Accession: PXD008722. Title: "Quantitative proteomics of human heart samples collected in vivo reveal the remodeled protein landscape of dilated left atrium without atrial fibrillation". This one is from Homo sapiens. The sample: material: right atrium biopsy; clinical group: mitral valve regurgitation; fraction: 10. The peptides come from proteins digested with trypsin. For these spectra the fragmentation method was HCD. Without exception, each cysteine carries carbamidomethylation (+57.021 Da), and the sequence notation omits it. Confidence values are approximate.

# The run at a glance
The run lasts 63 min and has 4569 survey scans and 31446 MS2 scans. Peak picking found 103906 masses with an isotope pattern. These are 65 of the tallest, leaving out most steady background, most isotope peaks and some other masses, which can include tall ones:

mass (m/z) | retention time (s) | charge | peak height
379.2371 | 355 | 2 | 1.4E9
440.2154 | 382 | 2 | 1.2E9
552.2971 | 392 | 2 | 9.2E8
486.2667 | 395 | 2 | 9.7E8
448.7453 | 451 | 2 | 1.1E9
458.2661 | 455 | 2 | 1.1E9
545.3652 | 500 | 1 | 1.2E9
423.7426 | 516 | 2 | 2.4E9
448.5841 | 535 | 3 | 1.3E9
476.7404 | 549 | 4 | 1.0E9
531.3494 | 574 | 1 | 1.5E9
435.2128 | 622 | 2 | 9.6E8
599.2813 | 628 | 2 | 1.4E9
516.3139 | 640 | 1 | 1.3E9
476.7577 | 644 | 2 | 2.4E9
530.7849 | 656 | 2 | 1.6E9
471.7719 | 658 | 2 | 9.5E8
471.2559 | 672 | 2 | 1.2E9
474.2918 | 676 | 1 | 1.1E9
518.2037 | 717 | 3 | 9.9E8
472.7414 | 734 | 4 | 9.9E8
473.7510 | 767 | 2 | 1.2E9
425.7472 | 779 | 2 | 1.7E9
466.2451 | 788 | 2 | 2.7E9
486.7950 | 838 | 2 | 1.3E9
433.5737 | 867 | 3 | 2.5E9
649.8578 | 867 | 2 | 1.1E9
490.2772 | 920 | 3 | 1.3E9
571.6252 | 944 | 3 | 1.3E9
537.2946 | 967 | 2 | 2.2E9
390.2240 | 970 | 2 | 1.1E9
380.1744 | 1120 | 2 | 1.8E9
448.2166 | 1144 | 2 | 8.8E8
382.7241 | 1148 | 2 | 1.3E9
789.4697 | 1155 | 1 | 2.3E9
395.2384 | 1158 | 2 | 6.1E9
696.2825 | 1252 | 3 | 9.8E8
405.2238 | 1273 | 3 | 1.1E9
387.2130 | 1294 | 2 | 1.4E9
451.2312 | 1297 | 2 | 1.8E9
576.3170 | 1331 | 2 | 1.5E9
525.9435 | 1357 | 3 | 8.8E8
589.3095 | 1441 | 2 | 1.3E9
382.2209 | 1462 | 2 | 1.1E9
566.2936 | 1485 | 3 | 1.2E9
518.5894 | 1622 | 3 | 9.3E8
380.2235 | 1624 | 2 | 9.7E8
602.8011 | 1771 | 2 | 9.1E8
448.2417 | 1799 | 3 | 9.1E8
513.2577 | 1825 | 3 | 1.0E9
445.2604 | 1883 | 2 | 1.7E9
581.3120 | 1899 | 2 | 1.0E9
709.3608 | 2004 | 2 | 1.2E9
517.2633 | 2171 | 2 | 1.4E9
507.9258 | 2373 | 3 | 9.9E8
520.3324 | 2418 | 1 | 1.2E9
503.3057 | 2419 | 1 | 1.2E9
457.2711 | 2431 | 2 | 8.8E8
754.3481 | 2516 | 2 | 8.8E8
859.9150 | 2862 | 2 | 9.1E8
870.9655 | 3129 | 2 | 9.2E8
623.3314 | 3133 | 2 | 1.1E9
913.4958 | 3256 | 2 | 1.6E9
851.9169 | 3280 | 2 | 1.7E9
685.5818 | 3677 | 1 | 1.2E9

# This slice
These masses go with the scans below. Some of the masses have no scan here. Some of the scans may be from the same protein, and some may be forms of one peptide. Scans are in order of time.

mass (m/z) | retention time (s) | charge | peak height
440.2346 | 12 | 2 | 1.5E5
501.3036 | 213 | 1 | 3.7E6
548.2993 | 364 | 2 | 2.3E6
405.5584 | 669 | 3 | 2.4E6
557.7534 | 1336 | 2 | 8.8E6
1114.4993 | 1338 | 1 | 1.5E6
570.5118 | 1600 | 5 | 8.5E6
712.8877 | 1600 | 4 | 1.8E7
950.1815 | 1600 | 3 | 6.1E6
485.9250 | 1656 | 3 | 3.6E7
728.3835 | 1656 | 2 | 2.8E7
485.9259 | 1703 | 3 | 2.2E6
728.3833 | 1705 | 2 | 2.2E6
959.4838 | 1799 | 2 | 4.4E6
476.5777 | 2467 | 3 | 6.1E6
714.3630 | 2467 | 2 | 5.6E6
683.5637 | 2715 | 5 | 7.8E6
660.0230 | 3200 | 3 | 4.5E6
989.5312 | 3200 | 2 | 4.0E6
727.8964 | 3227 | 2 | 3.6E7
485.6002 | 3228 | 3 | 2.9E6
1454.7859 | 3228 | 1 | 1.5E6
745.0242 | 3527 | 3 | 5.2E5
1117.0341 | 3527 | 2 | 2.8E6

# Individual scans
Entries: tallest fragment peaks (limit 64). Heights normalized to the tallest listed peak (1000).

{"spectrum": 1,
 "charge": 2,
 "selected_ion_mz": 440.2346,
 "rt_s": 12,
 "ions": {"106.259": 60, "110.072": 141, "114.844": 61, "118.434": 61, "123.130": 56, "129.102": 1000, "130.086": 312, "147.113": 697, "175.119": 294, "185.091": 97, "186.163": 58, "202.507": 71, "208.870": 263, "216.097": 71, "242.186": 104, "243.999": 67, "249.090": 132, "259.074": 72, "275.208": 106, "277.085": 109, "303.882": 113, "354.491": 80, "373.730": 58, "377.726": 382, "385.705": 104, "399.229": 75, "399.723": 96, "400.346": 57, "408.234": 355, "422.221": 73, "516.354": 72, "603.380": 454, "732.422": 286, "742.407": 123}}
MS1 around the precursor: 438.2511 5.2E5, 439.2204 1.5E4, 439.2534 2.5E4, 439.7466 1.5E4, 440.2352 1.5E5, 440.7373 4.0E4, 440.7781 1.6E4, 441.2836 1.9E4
Possible identities:
  M[+15.9949]ESQLKK (very likely)
Peaks accounted for: y1 +K (147.113), y2 +K (275.208), y4 +QL (516.354), y5 +S (603.380), y6 +E (732.422), b2 +M[+15.9949]E (277.085), y1-H2O (129.102), y1-NH3 (130.086), b2-H2O (259.074), a2 (249.090), p-CH4SO 2+ (408.234)

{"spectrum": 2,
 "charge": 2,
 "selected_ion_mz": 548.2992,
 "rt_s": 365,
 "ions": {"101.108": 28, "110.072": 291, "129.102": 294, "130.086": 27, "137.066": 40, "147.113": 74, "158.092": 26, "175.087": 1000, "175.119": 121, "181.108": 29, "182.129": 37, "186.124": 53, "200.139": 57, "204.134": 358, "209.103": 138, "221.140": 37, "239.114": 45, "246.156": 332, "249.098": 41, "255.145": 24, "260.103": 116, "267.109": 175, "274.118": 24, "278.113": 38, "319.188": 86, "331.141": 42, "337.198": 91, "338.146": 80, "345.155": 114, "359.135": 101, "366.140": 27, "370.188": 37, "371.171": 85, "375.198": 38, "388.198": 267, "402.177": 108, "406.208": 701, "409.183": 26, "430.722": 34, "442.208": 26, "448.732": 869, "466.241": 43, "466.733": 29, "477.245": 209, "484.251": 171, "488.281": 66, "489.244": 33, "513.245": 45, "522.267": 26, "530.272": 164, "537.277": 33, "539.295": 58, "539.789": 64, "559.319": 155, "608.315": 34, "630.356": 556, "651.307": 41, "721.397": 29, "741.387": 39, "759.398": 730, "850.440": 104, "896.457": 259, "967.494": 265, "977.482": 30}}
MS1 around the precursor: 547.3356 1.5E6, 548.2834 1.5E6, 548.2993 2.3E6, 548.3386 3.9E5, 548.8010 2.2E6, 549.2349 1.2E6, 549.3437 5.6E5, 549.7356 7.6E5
Possible identities:
  KAHEAALEAR (near certain)
Peaks accounted for: y1 +R (175.119), y2 +A (246.156), y3 +E (375.198), y4 +L (488.281), y5 +A (559.319), y6 +A (630.356), y7 +E (759.398), y8 +H (896.457), y8 2+ (448.732), y9 +A (967.494), y9 2+ (484.251), b2 +KA (200.139), b3 +H (337.198), b4 +E (466.241), b5 +A (537.277), b6 +A (608.315), b7 +L (721.397), b8 +E (850.440), y1-NH3 (158.092), y7-H2O (741.387), b2-H2O (182.129), b3-H2O (319.188), a1 (101.108), p-H2O 2+ (539.295), p-NH3 2+ (539.789), AH-CO internal (181.108), AH internal (209.103), HE-CO internal (239.114), HE-H2O internal (249.098), HE internal (267.109), AHE internal (338.146), AHEA internal (409.183), immonium H (110.072)

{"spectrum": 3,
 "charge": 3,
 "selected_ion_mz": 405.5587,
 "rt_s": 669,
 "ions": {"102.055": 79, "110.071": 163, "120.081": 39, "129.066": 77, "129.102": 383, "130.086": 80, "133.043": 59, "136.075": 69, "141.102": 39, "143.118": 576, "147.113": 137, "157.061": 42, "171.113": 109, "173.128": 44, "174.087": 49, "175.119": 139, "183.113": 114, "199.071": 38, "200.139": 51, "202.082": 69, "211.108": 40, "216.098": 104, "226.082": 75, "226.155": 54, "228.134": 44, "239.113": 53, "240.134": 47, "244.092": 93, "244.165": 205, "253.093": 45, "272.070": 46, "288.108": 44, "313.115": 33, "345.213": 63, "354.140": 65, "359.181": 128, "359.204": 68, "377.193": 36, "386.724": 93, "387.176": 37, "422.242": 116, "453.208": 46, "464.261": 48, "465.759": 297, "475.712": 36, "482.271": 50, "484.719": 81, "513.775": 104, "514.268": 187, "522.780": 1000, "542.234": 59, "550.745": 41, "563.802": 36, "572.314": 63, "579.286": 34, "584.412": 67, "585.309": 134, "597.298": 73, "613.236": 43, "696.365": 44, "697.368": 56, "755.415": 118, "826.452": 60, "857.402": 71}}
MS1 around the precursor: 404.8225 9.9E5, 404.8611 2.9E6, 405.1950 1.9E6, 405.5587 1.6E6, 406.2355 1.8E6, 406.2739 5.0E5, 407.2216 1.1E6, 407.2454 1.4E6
Possible identities:
  AVNSAGISRPSR (near certain)
Peaks accounted for: y1 +R (175.119), y3 +PS (359.204), y7 2+ (386.724), y8 2+ +A (422.242), y9 2+ +S (465.759), y10 2+ +N (522.780), y11 2+ +V (572.314), b2 +AV (171.113), y5-NH3 (585.309), y7-NH3 (755.415), y8-NH3 (826.452), y10-H2O 2+ (513.775), y10-NH3 2+ (514.268), y11-NH3 2+ (563.802), a2 (143.118), AG internal (129.066), NS-CO internal (174.087), NS internal (202.082), SAG internal (216.098)
Likely interfering peptide: LNECVDHTPK [z=3] - y1 (147.113), b2 (228.134), y2 (244.165), y3 (345.213), y4 (482.271), y5 (597.298), y6 (696.365)

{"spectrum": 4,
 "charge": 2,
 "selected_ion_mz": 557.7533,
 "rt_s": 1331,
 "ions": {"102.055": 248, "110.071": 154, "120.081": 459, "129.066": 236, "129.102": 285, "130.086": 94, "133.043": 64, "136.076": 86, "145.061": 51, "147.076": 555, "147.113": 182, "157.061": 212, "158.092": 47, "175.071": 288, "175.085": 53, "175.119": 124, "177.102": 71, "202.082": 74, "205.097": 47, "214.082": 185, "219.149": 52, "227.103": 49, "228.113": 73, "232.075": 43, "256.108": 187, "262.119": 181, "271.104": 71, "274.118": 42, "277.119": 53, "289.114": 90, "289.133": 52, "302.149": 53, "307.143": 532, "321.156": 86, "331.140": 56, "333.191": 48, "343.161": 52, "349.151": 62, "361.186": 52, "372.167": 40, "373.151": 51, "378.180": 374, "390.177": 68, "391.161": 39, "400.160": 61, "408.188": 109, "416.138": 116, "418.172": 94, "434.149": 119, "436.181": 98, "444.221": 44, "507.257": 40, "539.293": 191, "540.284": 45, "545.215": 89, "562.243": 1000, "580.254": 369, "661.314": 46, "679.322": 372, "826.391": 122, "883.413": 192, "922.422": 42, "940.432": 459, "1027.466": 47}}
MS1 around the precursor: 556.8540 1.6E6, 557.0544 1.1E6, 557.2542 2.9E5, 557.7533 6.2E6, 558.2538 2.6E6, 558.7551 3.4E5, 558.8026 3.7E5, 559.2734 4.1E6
Possible identities:
  SSGGFVW[+15.9949]ACK (very likely)
Peaks accounted for: y1 +K (147.113), y2 +C (307.143), y3 +A (378.180), y4 +W[+15.9949] (580.254), y5 +V (679.322), y6 +F (826.391), y7 +G (883.413), y8 +G (940.432), y9 +S (1027.466), b2 +SS (175.071), b4 +GG (289.114), b5 +F (436.181), y1-H2O (129.102), y1-NH3 (130.086), y2-H2O (289.133), y4-H2O (562.243), b2-H2O (157.061), b3-H2O (214.082), b4-H2O (271.104), b5-H2O (418.172), a2 (147.076), a5 (408.188), SG internal (145.061), GF-CO internal (177.102), SGG internal (202.082), GF internal (205.097), AC internal (232.075), GGF internal (262.119), W[+15.9949]A internal (274.118), VW[+15.9949] internal (302.149), SGGF internal (349.151), GGFV internal (361.186), W[+15.9949]AC internal (434.149), immonium F (120.081), immonium C(cam) (133.043)

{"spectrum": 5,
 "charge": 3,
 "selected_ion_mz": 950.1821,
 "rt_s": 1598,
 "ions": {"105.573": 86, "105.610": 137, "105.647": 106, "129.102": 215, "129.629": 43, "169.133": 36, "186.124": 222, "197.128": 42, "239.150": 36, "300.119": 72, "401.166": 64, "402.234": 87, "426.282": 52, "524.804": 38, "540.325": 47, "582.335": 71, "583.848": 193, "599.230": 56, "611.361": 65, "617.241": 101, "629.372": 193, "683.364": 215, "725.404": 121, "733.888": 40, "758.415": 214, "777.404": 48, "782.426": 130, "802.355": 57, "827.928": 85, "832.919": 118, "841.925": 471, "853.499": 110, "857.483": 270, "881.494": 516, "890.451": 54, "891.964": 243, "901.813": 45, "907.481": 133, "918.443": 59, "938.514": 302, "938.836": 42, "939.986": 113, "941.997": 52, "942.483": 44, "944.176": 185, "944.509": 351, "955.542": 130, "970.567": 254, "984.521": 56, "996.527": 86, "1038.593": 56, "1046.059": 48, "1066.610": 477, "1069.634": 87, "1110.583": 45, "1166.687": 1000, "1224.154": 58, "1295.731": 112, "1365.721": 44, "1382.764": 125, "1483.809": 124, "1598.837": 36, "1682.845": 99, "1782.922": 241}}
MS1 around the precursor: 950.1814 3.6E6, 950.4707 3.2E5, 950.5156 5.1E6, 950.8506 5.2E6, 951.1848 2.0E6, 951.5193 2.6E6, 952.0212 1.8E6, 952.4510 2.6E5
Possible identities:
  VRAVNANGVGKPSDTSEPVLVEARPGTK (near certain)
Peaks accounted for: y4 (402.234), y6 +AR (629.372), y7 +E (758.415), y8 +V (857.483), y9 +L (970.567), y10 +V (1069.634), y11 +P (1166.687), y11 2+ (583.848), y12 +E (1295.731), y13 +S (1382.764), y14 +T (1483.809), y15 +D (1598.837), y17 +PS (1782.922), y17 2+ (891.964), y19 2+ +GK (984.521), b4 (426.282), b5 +N (540.325), b6 +A (611.361), b7 +N (725.404), b8 +G (782.426), b9 +V (881.494), b10 +G (938.514), b11 +K (1066.610), b12 2+ +P (582.335), b14 +SD (1365.721), b14 2+ (683.364), b15 2+ +T (733.888), b16 2+ +S (777.404), b17 +E (1682.845), b17 2+ (841.925), b18 2+ +P (890.451), b19 2+ +V (939.986), b20 2+ +L (996.527), b21 2+ +V (1046.059), b22 2+ +E (1110.583), b24 2+ +AR (1224.154), y1-H2O (129.102), b2-NH3 (239.150), b11-H2O 2+ (524.804), b17-H2O 2+ (832.919), a9 (853.499), p-H2O 3+ (944.176), p-NH3 3+ (944.509), PV-CO internal (169.133), GK internal (186.124), PV internal (197.128), PSD internal (300.119), PSDT internal (401.166), PSDTSE internal (617.241)

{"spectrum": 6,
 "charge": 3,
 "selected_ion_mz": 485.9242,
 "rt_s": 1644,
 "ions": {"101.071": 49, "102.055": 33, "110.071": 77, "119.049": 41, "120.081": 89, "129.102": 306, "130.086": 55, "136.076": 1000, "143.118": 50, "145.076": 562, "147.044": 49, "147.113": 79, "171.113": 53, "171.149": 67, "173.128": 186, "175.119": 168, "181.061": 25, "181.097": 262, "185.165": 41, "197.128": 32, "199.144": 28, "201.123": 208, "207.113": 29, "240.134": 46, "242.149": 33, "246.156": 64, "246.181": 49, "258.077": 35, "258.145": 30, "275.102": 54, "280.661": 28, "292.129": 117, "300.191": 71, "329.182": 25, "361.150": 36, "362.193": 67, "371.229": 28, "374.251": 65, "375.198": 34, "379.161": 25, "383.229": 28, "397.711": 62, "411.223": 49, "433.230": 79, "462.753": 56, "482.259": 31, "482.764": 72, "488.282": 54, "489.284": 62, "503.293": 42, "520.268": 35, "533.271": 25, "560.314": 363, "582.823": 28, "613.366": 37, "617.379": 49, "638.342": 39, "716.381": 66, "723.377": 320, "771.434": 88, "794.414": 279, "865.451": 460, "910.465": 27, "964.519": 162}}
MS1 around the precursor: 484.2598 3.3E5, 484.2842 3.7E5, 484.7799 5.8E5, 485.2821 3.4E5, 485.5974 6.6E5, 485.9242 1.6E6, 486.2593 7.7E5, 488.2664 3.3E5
Possible identities:
  YQSLVAAYGEAKR (near certain)
Peaks accounted for: y1 +R (175.119), y3 +AK (374.251), y4 +E (503.293), y5 +G (560.314), y5 2+ (280.661), y6 +Y (723.377), y6 2+ (362.193), y7 +A (794.414), y7 2+ (397.711), y8 +A (865.451), y8 2+ (433.230), y9 +V (964.519), y9 2+ (482.764), y11 2+ +SL (582.823), b2 +YQ (292.129), b3 +S (379.161), y12-NH3 2+ (638.342), b2-NH3 (275.102), b3-H2O (361.150), VA-CO internal (143.118), VA internal (171.113), SL-CO internal (173.128), SL internal (201.123), VAA internal (242.149), SLV internal (300.191), QSL internal (329.182), SLVA internal (371.229), immonium Q (101.071), immonium E (102.055), immonium Y (136.076)

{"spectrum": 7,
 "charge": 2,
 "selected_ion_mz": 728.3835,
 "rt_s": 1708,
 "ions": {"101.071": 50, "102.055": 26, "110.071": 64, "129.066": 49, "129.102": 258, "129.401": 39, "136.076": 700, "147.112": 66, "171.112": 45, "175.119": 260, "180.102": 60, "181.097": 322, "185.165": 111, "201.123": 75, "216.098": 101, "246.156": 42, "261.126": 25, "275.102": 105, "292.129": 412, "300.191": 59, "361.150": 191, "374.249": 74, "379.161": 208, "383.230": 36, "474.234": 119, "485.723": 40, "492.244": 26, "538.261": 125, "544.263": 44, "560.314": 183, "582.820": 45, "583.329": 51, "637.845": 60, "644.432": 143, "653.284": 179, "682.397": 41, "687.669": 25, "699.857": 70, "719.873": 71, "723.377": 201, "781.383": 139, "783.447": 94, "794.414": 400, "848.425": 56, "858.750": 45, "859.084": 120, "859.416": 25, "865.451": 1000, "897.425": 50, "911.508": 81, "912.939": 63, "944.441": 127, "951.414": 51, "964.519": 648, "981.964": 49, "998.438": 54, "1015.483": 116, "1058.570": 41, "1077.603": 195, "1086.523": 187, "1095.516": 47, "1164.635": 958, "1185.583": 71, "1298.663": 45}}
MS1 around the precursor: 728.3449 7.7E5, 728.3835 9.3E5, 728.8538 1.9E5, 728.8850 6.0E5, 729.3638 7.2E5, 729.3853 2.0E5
Same neutral mass as scan 6, in a different charge state. The peaks in common include scan 6's y1, y3, y5, y6, y7, y8, y9 and y11 2+.
Possible identities:
  YQSLVAAYGEAKR (near certain)
Peaks accounted for: y1 +R (175.119), y3 +AK (374.249), y5 +GE (560.314), y6 +Y (723.377), y7 +A (794.414), y8 +A (865.451), y9 +V (964.519), y10 +L (1077.603), y11 +S (1164.635), y11 2+ (582.820), b2 +YQ (292.129), b3 +S (379.161), b4 +L (492.244), y8-NH3 (848.425), y12-H2O 2+ (637.845), b2-NH3 (275.102), b3-H2O (361.150), b4-H2O (474.234), p-NH3 2+ (719.873), VA internal (171.112), SL internal (201.123), QS internal (216.098), SLV internal (300.191), immonium Q (101.071), immonium E (102.055), immonium Y (136.076)

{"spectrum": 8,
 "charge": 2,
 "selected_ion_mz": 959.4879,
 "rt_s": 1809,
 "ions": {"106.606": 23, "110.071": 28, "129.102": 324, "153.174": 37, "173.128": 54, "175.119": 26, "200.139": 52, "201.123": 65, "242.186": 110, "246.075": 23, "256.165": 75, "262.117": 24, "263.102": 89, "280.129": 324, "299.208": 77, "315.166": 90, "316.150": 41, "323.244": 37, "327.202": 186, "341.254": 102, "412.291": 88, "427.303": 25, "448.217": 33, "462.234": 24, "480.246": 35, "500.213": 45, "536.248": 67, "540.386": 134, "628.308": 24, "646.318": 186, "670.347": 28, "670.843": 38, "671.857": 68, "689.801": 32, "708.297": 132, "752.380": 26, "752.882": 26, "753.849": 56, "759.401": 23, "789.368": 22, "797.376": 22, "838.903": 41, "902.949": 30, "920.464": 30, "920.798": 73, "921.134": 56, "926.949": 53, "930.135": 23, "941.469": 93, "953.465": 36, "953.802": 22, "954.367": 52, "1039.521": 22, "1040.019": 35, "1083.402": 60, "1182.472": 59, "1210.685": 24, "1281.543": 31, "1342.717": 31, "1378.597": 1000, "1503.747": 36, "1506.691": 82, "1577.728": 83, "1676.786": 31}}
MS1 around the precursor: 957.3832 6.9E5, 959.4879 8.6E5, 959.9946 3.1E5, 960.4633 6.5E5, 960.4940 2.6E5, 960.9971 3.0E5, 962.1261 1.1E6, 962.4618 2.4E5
Possible identities:
  IKVAKPVVEMDGDEMTR (very likely)
Peaks accounted for: y1 +R (175.119), y4 +EMT (536.248), y6 +GD (708.297), y8 +MD (954.367), y9 +E (1083.402), y10 +V (1182.472), y11 +V (1281.543), y12 +P (1378.597), y12 2+ (689.801), y13 +K (1506.691), y13 2+ (753.849), y14 +A (1577.728), y14 2+ (789.368), y15 +V (1676.786), y15 2+ (838.903), y16 2+ +K (902.949), b2 +IK (242.186), b3 +V (341.254), b4 +A (412.291), b5 +K (540.386), b11 (1210.685), b3-H2O (323.244), AK internal (200.139), KVA internal (299.208), KVAK internal (427.303)

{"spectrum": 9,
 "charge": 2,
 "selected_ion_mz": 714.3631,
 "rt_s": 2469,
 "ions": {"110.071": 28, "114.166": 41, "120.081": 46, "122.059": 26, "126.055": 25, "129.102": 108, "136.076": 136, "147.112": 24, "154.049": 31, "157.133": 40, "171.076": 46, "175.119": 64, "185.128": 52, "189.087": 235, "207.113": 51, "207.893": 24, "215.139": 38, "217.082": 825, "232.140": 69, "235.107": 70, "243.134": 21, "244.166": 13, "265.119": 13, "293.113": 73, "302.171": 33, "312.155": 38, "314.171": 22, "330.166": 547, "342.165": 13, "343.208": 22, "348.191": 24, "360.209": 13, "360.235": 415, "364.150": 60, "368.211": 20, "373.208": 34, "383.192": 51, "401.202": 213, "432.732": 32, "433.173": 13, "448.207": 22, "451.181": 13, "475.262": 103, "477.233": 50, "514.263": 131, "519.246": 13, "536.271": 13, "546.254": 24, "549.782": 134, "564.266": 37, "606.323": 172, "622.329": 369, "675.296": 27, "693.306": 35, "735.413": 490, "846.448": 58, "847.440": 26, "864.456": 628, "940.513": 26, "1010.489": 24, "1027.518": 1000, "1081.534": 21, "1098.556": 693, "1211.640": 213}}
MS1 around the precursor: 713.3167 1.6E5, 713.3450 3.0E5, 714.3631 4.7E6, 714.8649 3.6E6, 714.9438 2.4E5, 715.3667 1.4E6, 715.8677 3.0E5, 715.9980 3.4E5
Possible identities:
  SELAYEIFDKGR (near certain)
Peaks accounted for: y1 +R (175.119), y2 +G (232.140), y3 +K (360.235), y4 +D (475.262), y5 +F (622.329), y6 +I (735.413), y6 2+ (368.211), y7 +E (864.456), y7 2+ (432.732), y8 +Y (1027.518), y8 2+ (514.263), y9 +A (1098.556), y9 2+ (549.782), y10 +L (1211.640), y10 2+ (606.323), b2 +SE (217.082), b3 +L (330.166), b4 +A (401.202), b5 +Y (564.266), b6 +E (693.306), y3-NH3 (343.208), y7-H2O (846.448), y8-NH3 (1010.489), y9-NH3 (1081.534), b3-H2O (312.155), b4-H2O (383.192), b5-H2O (546.254), b6-H2O (675.296), a2 (189.087), a3 (302.171), a4 (373.208), a5 (536.271), LA-CO internal (157.133), LA internal (185.128), AY-CO internal (207.113), EL-CO internal (215.139), AY internal (235.107), EL internal (243.134), YE-CO internal (265.119), YE internal (293.113), ELA internal (314.171), LAY internal (348.191), AYE internal (364.150), ELAY internal (477.233), immonium F (120.081), immonium Y (136.076)

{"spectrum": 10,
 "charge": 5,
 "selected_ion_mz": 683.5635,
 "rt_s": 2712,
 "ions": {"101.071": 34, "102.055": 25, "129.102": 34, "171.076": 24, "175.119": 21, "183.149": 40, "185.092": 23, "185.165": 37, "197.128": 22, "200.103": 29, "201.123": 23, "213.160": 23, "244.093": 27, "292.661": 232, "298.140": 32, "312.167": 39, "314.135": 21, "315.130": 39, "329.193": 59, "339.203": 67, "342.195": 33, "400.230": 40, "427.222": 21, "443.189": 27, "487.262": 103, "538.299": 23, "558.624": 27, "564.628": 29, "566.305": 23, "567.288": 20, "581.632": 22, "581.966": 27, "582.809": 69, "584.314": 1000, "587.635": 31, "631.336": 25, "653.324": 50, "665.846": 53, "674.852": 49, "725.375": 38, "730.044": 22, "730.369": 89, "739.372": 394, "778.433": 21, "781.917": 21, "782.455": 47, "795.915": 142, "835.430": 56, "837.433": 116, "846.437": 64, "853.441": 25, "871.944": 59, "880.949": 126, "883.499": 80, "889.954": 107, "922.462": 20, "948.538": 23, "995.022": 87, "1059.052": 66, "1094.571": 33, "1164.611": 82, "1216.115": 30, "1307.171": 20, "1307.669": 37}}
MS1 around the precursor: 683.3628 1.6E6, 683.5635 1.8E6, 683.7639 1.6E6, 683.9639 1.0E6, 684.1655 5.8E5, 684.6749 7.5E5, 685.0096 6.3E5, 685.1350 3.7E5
Possible identities:
  VLSANRHGLSEPSEITSPIQAQDVTVVPSAPGR picked at isotope +1 (near certain)
Peaks accounted for: y1 +R (175.119), y3 +PG (329.193), y4 +A (400.230), y5 +S (487.262), y6 +P (584.314), y6 2+ (292.661), y7 2+ +V (342.195), y8 +V (782.455), y9 +T (883.499), b2 +VL (213.160), b7 (778.433), b9 +GL (948.538), b11 +SE (1164.611), b11 2+ (582.809), b12 2+ +P (631.336), b13 2+ +S (674.852), b14 2+ +E (739.372), b15 2+ +I (795.915), b16 2+ +T (846.437), b16 3+ (564.628), b17 2+ +S (889.954), b19 2+ +PI (995.022), b20 2+ +Q (1059.052), b21 2+ +A (1094.571), b21 3+ (730.044), b23 2+ +QD (1216.115), y3-NH3 (312.167), y6-H2O (566.305), y6-NH3 (567.288), b13-H2O 2+ (665.846), b14-H2O 2+ (730.369), b16-H2O 2+ (837.433), b17-H2O 2+ (880.949), b25-H2O 2+ (1307.171), b25-NH3 2+ (1307.669), a2 (185.165), PS internal (185.092), VP internal (197.128), QA internal (200.103), LS internal (201.123), QD internal (244.093), SEP internal (314.135), AQD internal (315.130), PIQ internal (339.203), LSEP internal (427.222), QAQD internal (443.189), PIQAQ internal (538.299), PIQAQD internal (653.324), immonium Q (101.071), immonium E (102.055)

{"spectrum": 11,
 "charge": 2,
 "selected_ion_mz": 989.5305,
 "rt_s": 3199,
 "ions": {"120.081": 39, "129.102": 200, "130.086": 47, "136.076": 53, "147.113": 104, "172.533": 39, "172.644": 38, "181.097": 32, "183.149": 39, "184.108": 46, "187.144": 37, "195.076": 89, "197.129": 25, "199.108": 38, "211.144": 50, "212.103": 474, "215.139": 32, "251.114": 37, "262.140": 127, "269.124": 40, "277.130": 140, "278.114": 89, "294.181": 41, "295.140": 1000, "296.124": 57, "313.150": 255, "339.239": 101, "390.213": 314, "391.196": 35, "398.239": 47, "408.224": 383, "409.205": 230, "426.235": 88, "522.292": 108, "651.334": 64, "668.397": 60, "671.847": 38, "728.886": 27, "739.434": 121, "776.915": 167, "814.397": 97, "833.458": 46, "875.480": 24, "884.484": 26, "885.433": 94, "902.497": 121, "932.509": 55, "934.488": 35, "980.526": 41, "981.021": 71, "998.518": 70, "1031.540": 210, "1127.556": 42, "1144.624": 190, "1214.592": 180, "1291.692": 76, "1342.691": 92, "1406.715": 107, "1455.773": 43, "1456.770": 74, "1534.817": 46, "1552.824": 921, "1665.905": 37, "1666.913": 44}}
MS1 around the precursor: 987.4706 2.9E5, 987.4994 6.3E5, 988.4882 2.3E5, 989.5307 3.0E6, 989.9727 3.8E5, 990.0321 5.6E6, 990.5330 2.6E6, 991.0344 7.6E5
Possible identities:
  NPTIPLKSELAYEIFDK (near certain)
Peaks accounted for: y1 +K (147.113), y2 +D (262.140), y3 +F (409.205), y4 +I (522.292), y5 +E (651.334), y6 +Y (814.397), y7 +A (885.433), y8 +L (998.518), y9 +E (1127.556), y10 +S (1214.592), y11 +K (1342.691), y11 2+ (671.847), y12 +L (1455.773), y13 +P (1552.824), y13 2+ (776.915), y14 +I (1665.905), y14 2+ (833.458), y16 2+ +PT (932.509), b2 +NP (212.103), b3 +T (313.150), b4 +I (426.235), b13 (1456.770), b13 2+ (728.886), y1-H2O (129.102), y1-NH3 (130.086), y3-H2O (391.196), y13-H2O (1534.817), b2-NH3 (195.076), b3-H2O (295.140), b3-NH3 (296.124), b4-H2O (408.224), a2 (184.108), a4 (398.239), p-NH3 2+ (981.021), PT-H2O internal (181.097), IP-CO internal (183.149), TI-CO internal (187.144), TI-H2O internal (197.129), PT internal (199.108), IP internal (211.144), TI internal (215.139), PLK internal (339.239), PLKSEL internal (668.397), immonium F (120.081), immonium Y (136.076), y14 isotope (1666.913)

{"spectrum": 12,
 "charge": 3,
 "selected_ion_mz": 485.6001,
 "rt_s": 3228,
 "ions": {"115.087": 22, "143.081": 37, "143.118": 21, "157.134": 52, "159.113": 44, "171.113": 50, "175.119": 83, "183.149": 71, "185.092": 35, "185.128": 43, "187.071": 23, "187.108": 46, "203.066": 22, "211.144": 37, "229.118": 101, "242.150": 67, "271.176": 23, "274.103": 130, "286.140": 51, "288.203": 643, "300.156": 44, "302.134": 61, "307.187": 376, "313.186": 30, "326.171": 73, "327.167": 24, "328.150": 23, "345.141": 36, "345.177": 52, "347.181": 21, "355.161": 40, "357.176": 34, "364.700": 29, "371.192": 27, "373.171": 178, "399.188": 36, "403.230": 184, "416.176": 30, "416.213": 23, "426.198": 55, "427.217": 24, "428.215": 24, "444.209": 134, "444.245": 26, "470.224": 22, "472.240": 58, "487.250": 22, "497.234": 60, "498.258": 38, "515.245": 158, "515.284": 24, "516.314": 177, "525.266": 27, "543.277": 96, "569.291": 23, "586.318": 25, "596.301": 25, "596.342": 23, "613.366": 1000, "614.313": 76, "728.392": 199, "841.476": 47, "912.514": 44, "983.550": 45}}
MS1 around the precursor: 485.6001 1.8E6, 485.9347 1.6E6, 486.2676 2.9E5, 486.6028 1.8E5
Possible identities:
  VSDAVAALDPLDLR (near certain)
Peaks accounted for: y1 +R (175.119), y2 +L (288.203), y3 +D (403.230), y4 +L (516.314), y5 +P (613.366), y5 2+ (307.187), y6 +D (728.392), y6 2+ (364.700), y7 +L (841.476), y8 +A (912.514), y9 +A (983.550), b2 +VS (187.108), b3 +D (302.134), b4 +A (373.171), b5 +V (472.240), b6 +A (543.277), b7 +A (614.313), y2-NH3 (271.176), y5-NH3 (596.342), b4-H2O (355.161), b6-H2O (525.266), b7-H2O (596.301), a2 (159.113), a4 (345.177), a5 (444.245), a6 (515.284), a7 (586.318), AA-CO internal (115.087), AA internal (143.081), AV-CO internal (143.118), AL-CO internal (157.134), AV internal (171.113), PL-CO internal (183.149), AL internal (185.128), DA internal (187.071), SD internal (203.066), PL internal (211.144), LD internal (229.118), AVA internal (242.150), SDA internal (274.103), DAV internal (286.140), ALD internal (300.156), AVAA internal (313.186), LDP internal (326.171), DAVA internal (357.176), AALD internal (371.192)

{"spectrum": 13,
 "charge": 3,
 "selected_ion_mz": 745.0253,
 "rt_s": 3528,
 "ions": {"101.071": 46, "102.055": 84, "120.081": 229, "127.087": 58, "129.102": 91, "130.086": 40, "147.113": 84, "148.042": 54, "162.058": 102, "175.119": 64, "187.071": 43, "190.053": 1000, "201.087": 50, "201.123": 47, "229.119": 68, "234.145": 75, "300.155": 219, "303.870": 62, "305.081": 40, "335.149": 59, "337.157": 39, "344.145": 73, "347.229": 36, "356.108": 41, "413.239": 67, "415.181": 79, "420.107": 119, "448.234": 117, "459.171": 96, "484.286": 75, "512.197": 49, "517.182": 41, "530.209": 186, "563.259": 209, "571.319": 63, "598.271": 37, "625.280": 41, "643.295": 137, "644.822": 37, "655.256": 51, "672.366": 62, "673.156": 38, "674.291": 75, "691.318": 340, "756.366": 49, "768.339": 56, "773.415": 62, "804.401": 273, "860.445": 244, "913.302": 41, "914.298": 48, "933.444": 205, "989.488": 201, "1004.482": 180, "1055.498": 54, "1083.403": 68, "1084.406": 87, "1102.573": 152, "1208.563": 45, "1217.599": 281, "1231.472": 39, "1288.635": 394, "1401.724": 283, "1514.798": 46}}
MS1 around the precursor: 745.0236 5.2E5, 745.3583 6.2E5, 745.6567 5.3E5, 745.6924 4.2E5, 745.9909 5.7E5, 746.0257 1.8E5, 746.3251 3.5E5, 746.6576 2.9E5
Possible identities:
  [+42.0106]-M[+15.9949]DDLDALLADLESTTSHISK (near certain)
Peaks accounted for: y1 +K (147.113), y2 +S (234.145), y3 +I (347.229), y4 +H (484.286), y5 +S (571.319), y6 +T (672.366), y7 +T (773.415), y8 +S (860.445), y9 +E (989.488), y10 +L (1102.573), y11 +D (1217.599), y12 +A (1288.635), y12 2+ (644.822), y13 +L (1401.724), y14 +L (1514.798), b1 +[+42.0106]-M[+15.9949] (190.053), b2 +D (305.081), b3 +D (420.107), y1-H2O (129.102), y1-NH3 (130.086), b3-CH4SO (356.108), b6-CH4SO (655.256), b7-CH4SO (768.339), a1 (162.058), DA internal (187.071), IS internal (201.123), DL internal (229.119), LDA internal (300.155), DDL internal (344.145), LDAL internal (413.239), DLDA internal (415.181), DDLD internal (459.171), immonium E (102.055)

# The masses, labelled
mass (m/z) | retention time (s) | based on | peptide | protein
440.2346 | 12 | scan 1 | M[+15.9949]ESQLKK | ERC1
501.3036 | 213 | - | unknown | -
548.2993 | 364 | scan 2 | KAHEAALEAR | ERC1
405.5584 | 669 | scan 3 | AVNSAGISRPSR | MYOM2
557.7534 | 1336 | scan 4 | SSGGFVW[+15.9949]ACK | IDH2
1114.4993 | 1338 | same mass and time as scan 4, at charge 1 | SSGGFVW[+15.9949]ACK | IDH2
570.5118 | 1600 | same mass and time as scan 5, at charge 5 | VRAVNANGVGKPSDTSEPVLVEARPGTK | MYOM2
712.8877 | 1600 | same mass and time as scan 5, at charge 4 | VRAVNANGVGKPSDTSEPVLVEARPGTK | MYOM2
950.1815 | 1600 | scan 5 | VRAVNANGVGKPSDTSEPVLVEARPGTK | MYOM2
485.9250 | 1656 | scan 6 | YQSLVAAYGEAKR | MYOM2
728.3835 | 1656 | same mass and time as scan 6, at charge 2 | YQSLVAAYGEAKR | MYOM2
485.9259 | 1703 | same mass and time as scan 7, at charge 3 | YQSLVAAYGEAKR | MYOM2
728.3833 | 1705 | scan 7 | YQSLVAAYGEAKR | MYOM2
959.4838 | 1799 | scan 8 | IKVAKPVVEMDGDEMTR | IDH2
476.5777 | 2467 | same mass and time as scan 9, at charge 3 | SELAYEIFDKGR | MYOM2
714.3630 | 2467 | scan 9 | SELAYEIFDKGR | MYOM2
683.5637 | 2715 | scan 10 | VLSANRHGLSEPSEITSPIQAQDVTVVPSAPGR picked at isotope +1 | MYOM2
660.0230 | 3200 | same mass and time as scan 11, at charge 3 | NPTIPLKSELAYEIFDK | MYOM2
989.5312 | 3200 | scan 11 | NPTIPLKSELAYEIFDK | MYOM2
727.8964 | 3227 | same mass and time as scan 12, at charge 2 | VSDAVAALDPLDLR | MYOM2
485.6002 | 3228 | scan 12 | VSDAVAALDPLDLR | MYOM2
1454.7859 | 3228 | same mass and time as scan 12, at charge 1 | VSDAVAALDPLDLR | MYOM2
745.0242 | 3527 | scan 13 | [+42.0106]-M[+15.9949]DDLDALLADLESTTSHISK | PXN
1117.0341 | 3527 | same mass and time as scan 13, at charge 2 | [+42.0106]-M[+15.9949]DDLDALLADLESTTSHISK | PXN

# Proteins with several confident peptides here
- Scans 1 and 2: 2 peptides of ELKS/Rab6-interacting/CAST family member 1 (ERC1, Q8IUD2). These scans cover residues 713-728 of its 1116 residues.
- Scans 3, 5, 6, 7, 9, 10, 11 and 12: 7 peptides of Myomesin-2 (MYOM2, P54296). These scans cover residues 89-101, 459-484, 585-617, 887-914 and 1013-1031 of its 1465 residues.
- Scans 4 and 8: 2 peptides of Isocitrate dehydrogenase [NADP], mitochondrial (IDH2, P48735). These scans cover residues 44-60 and 300-309 of its 452 residues.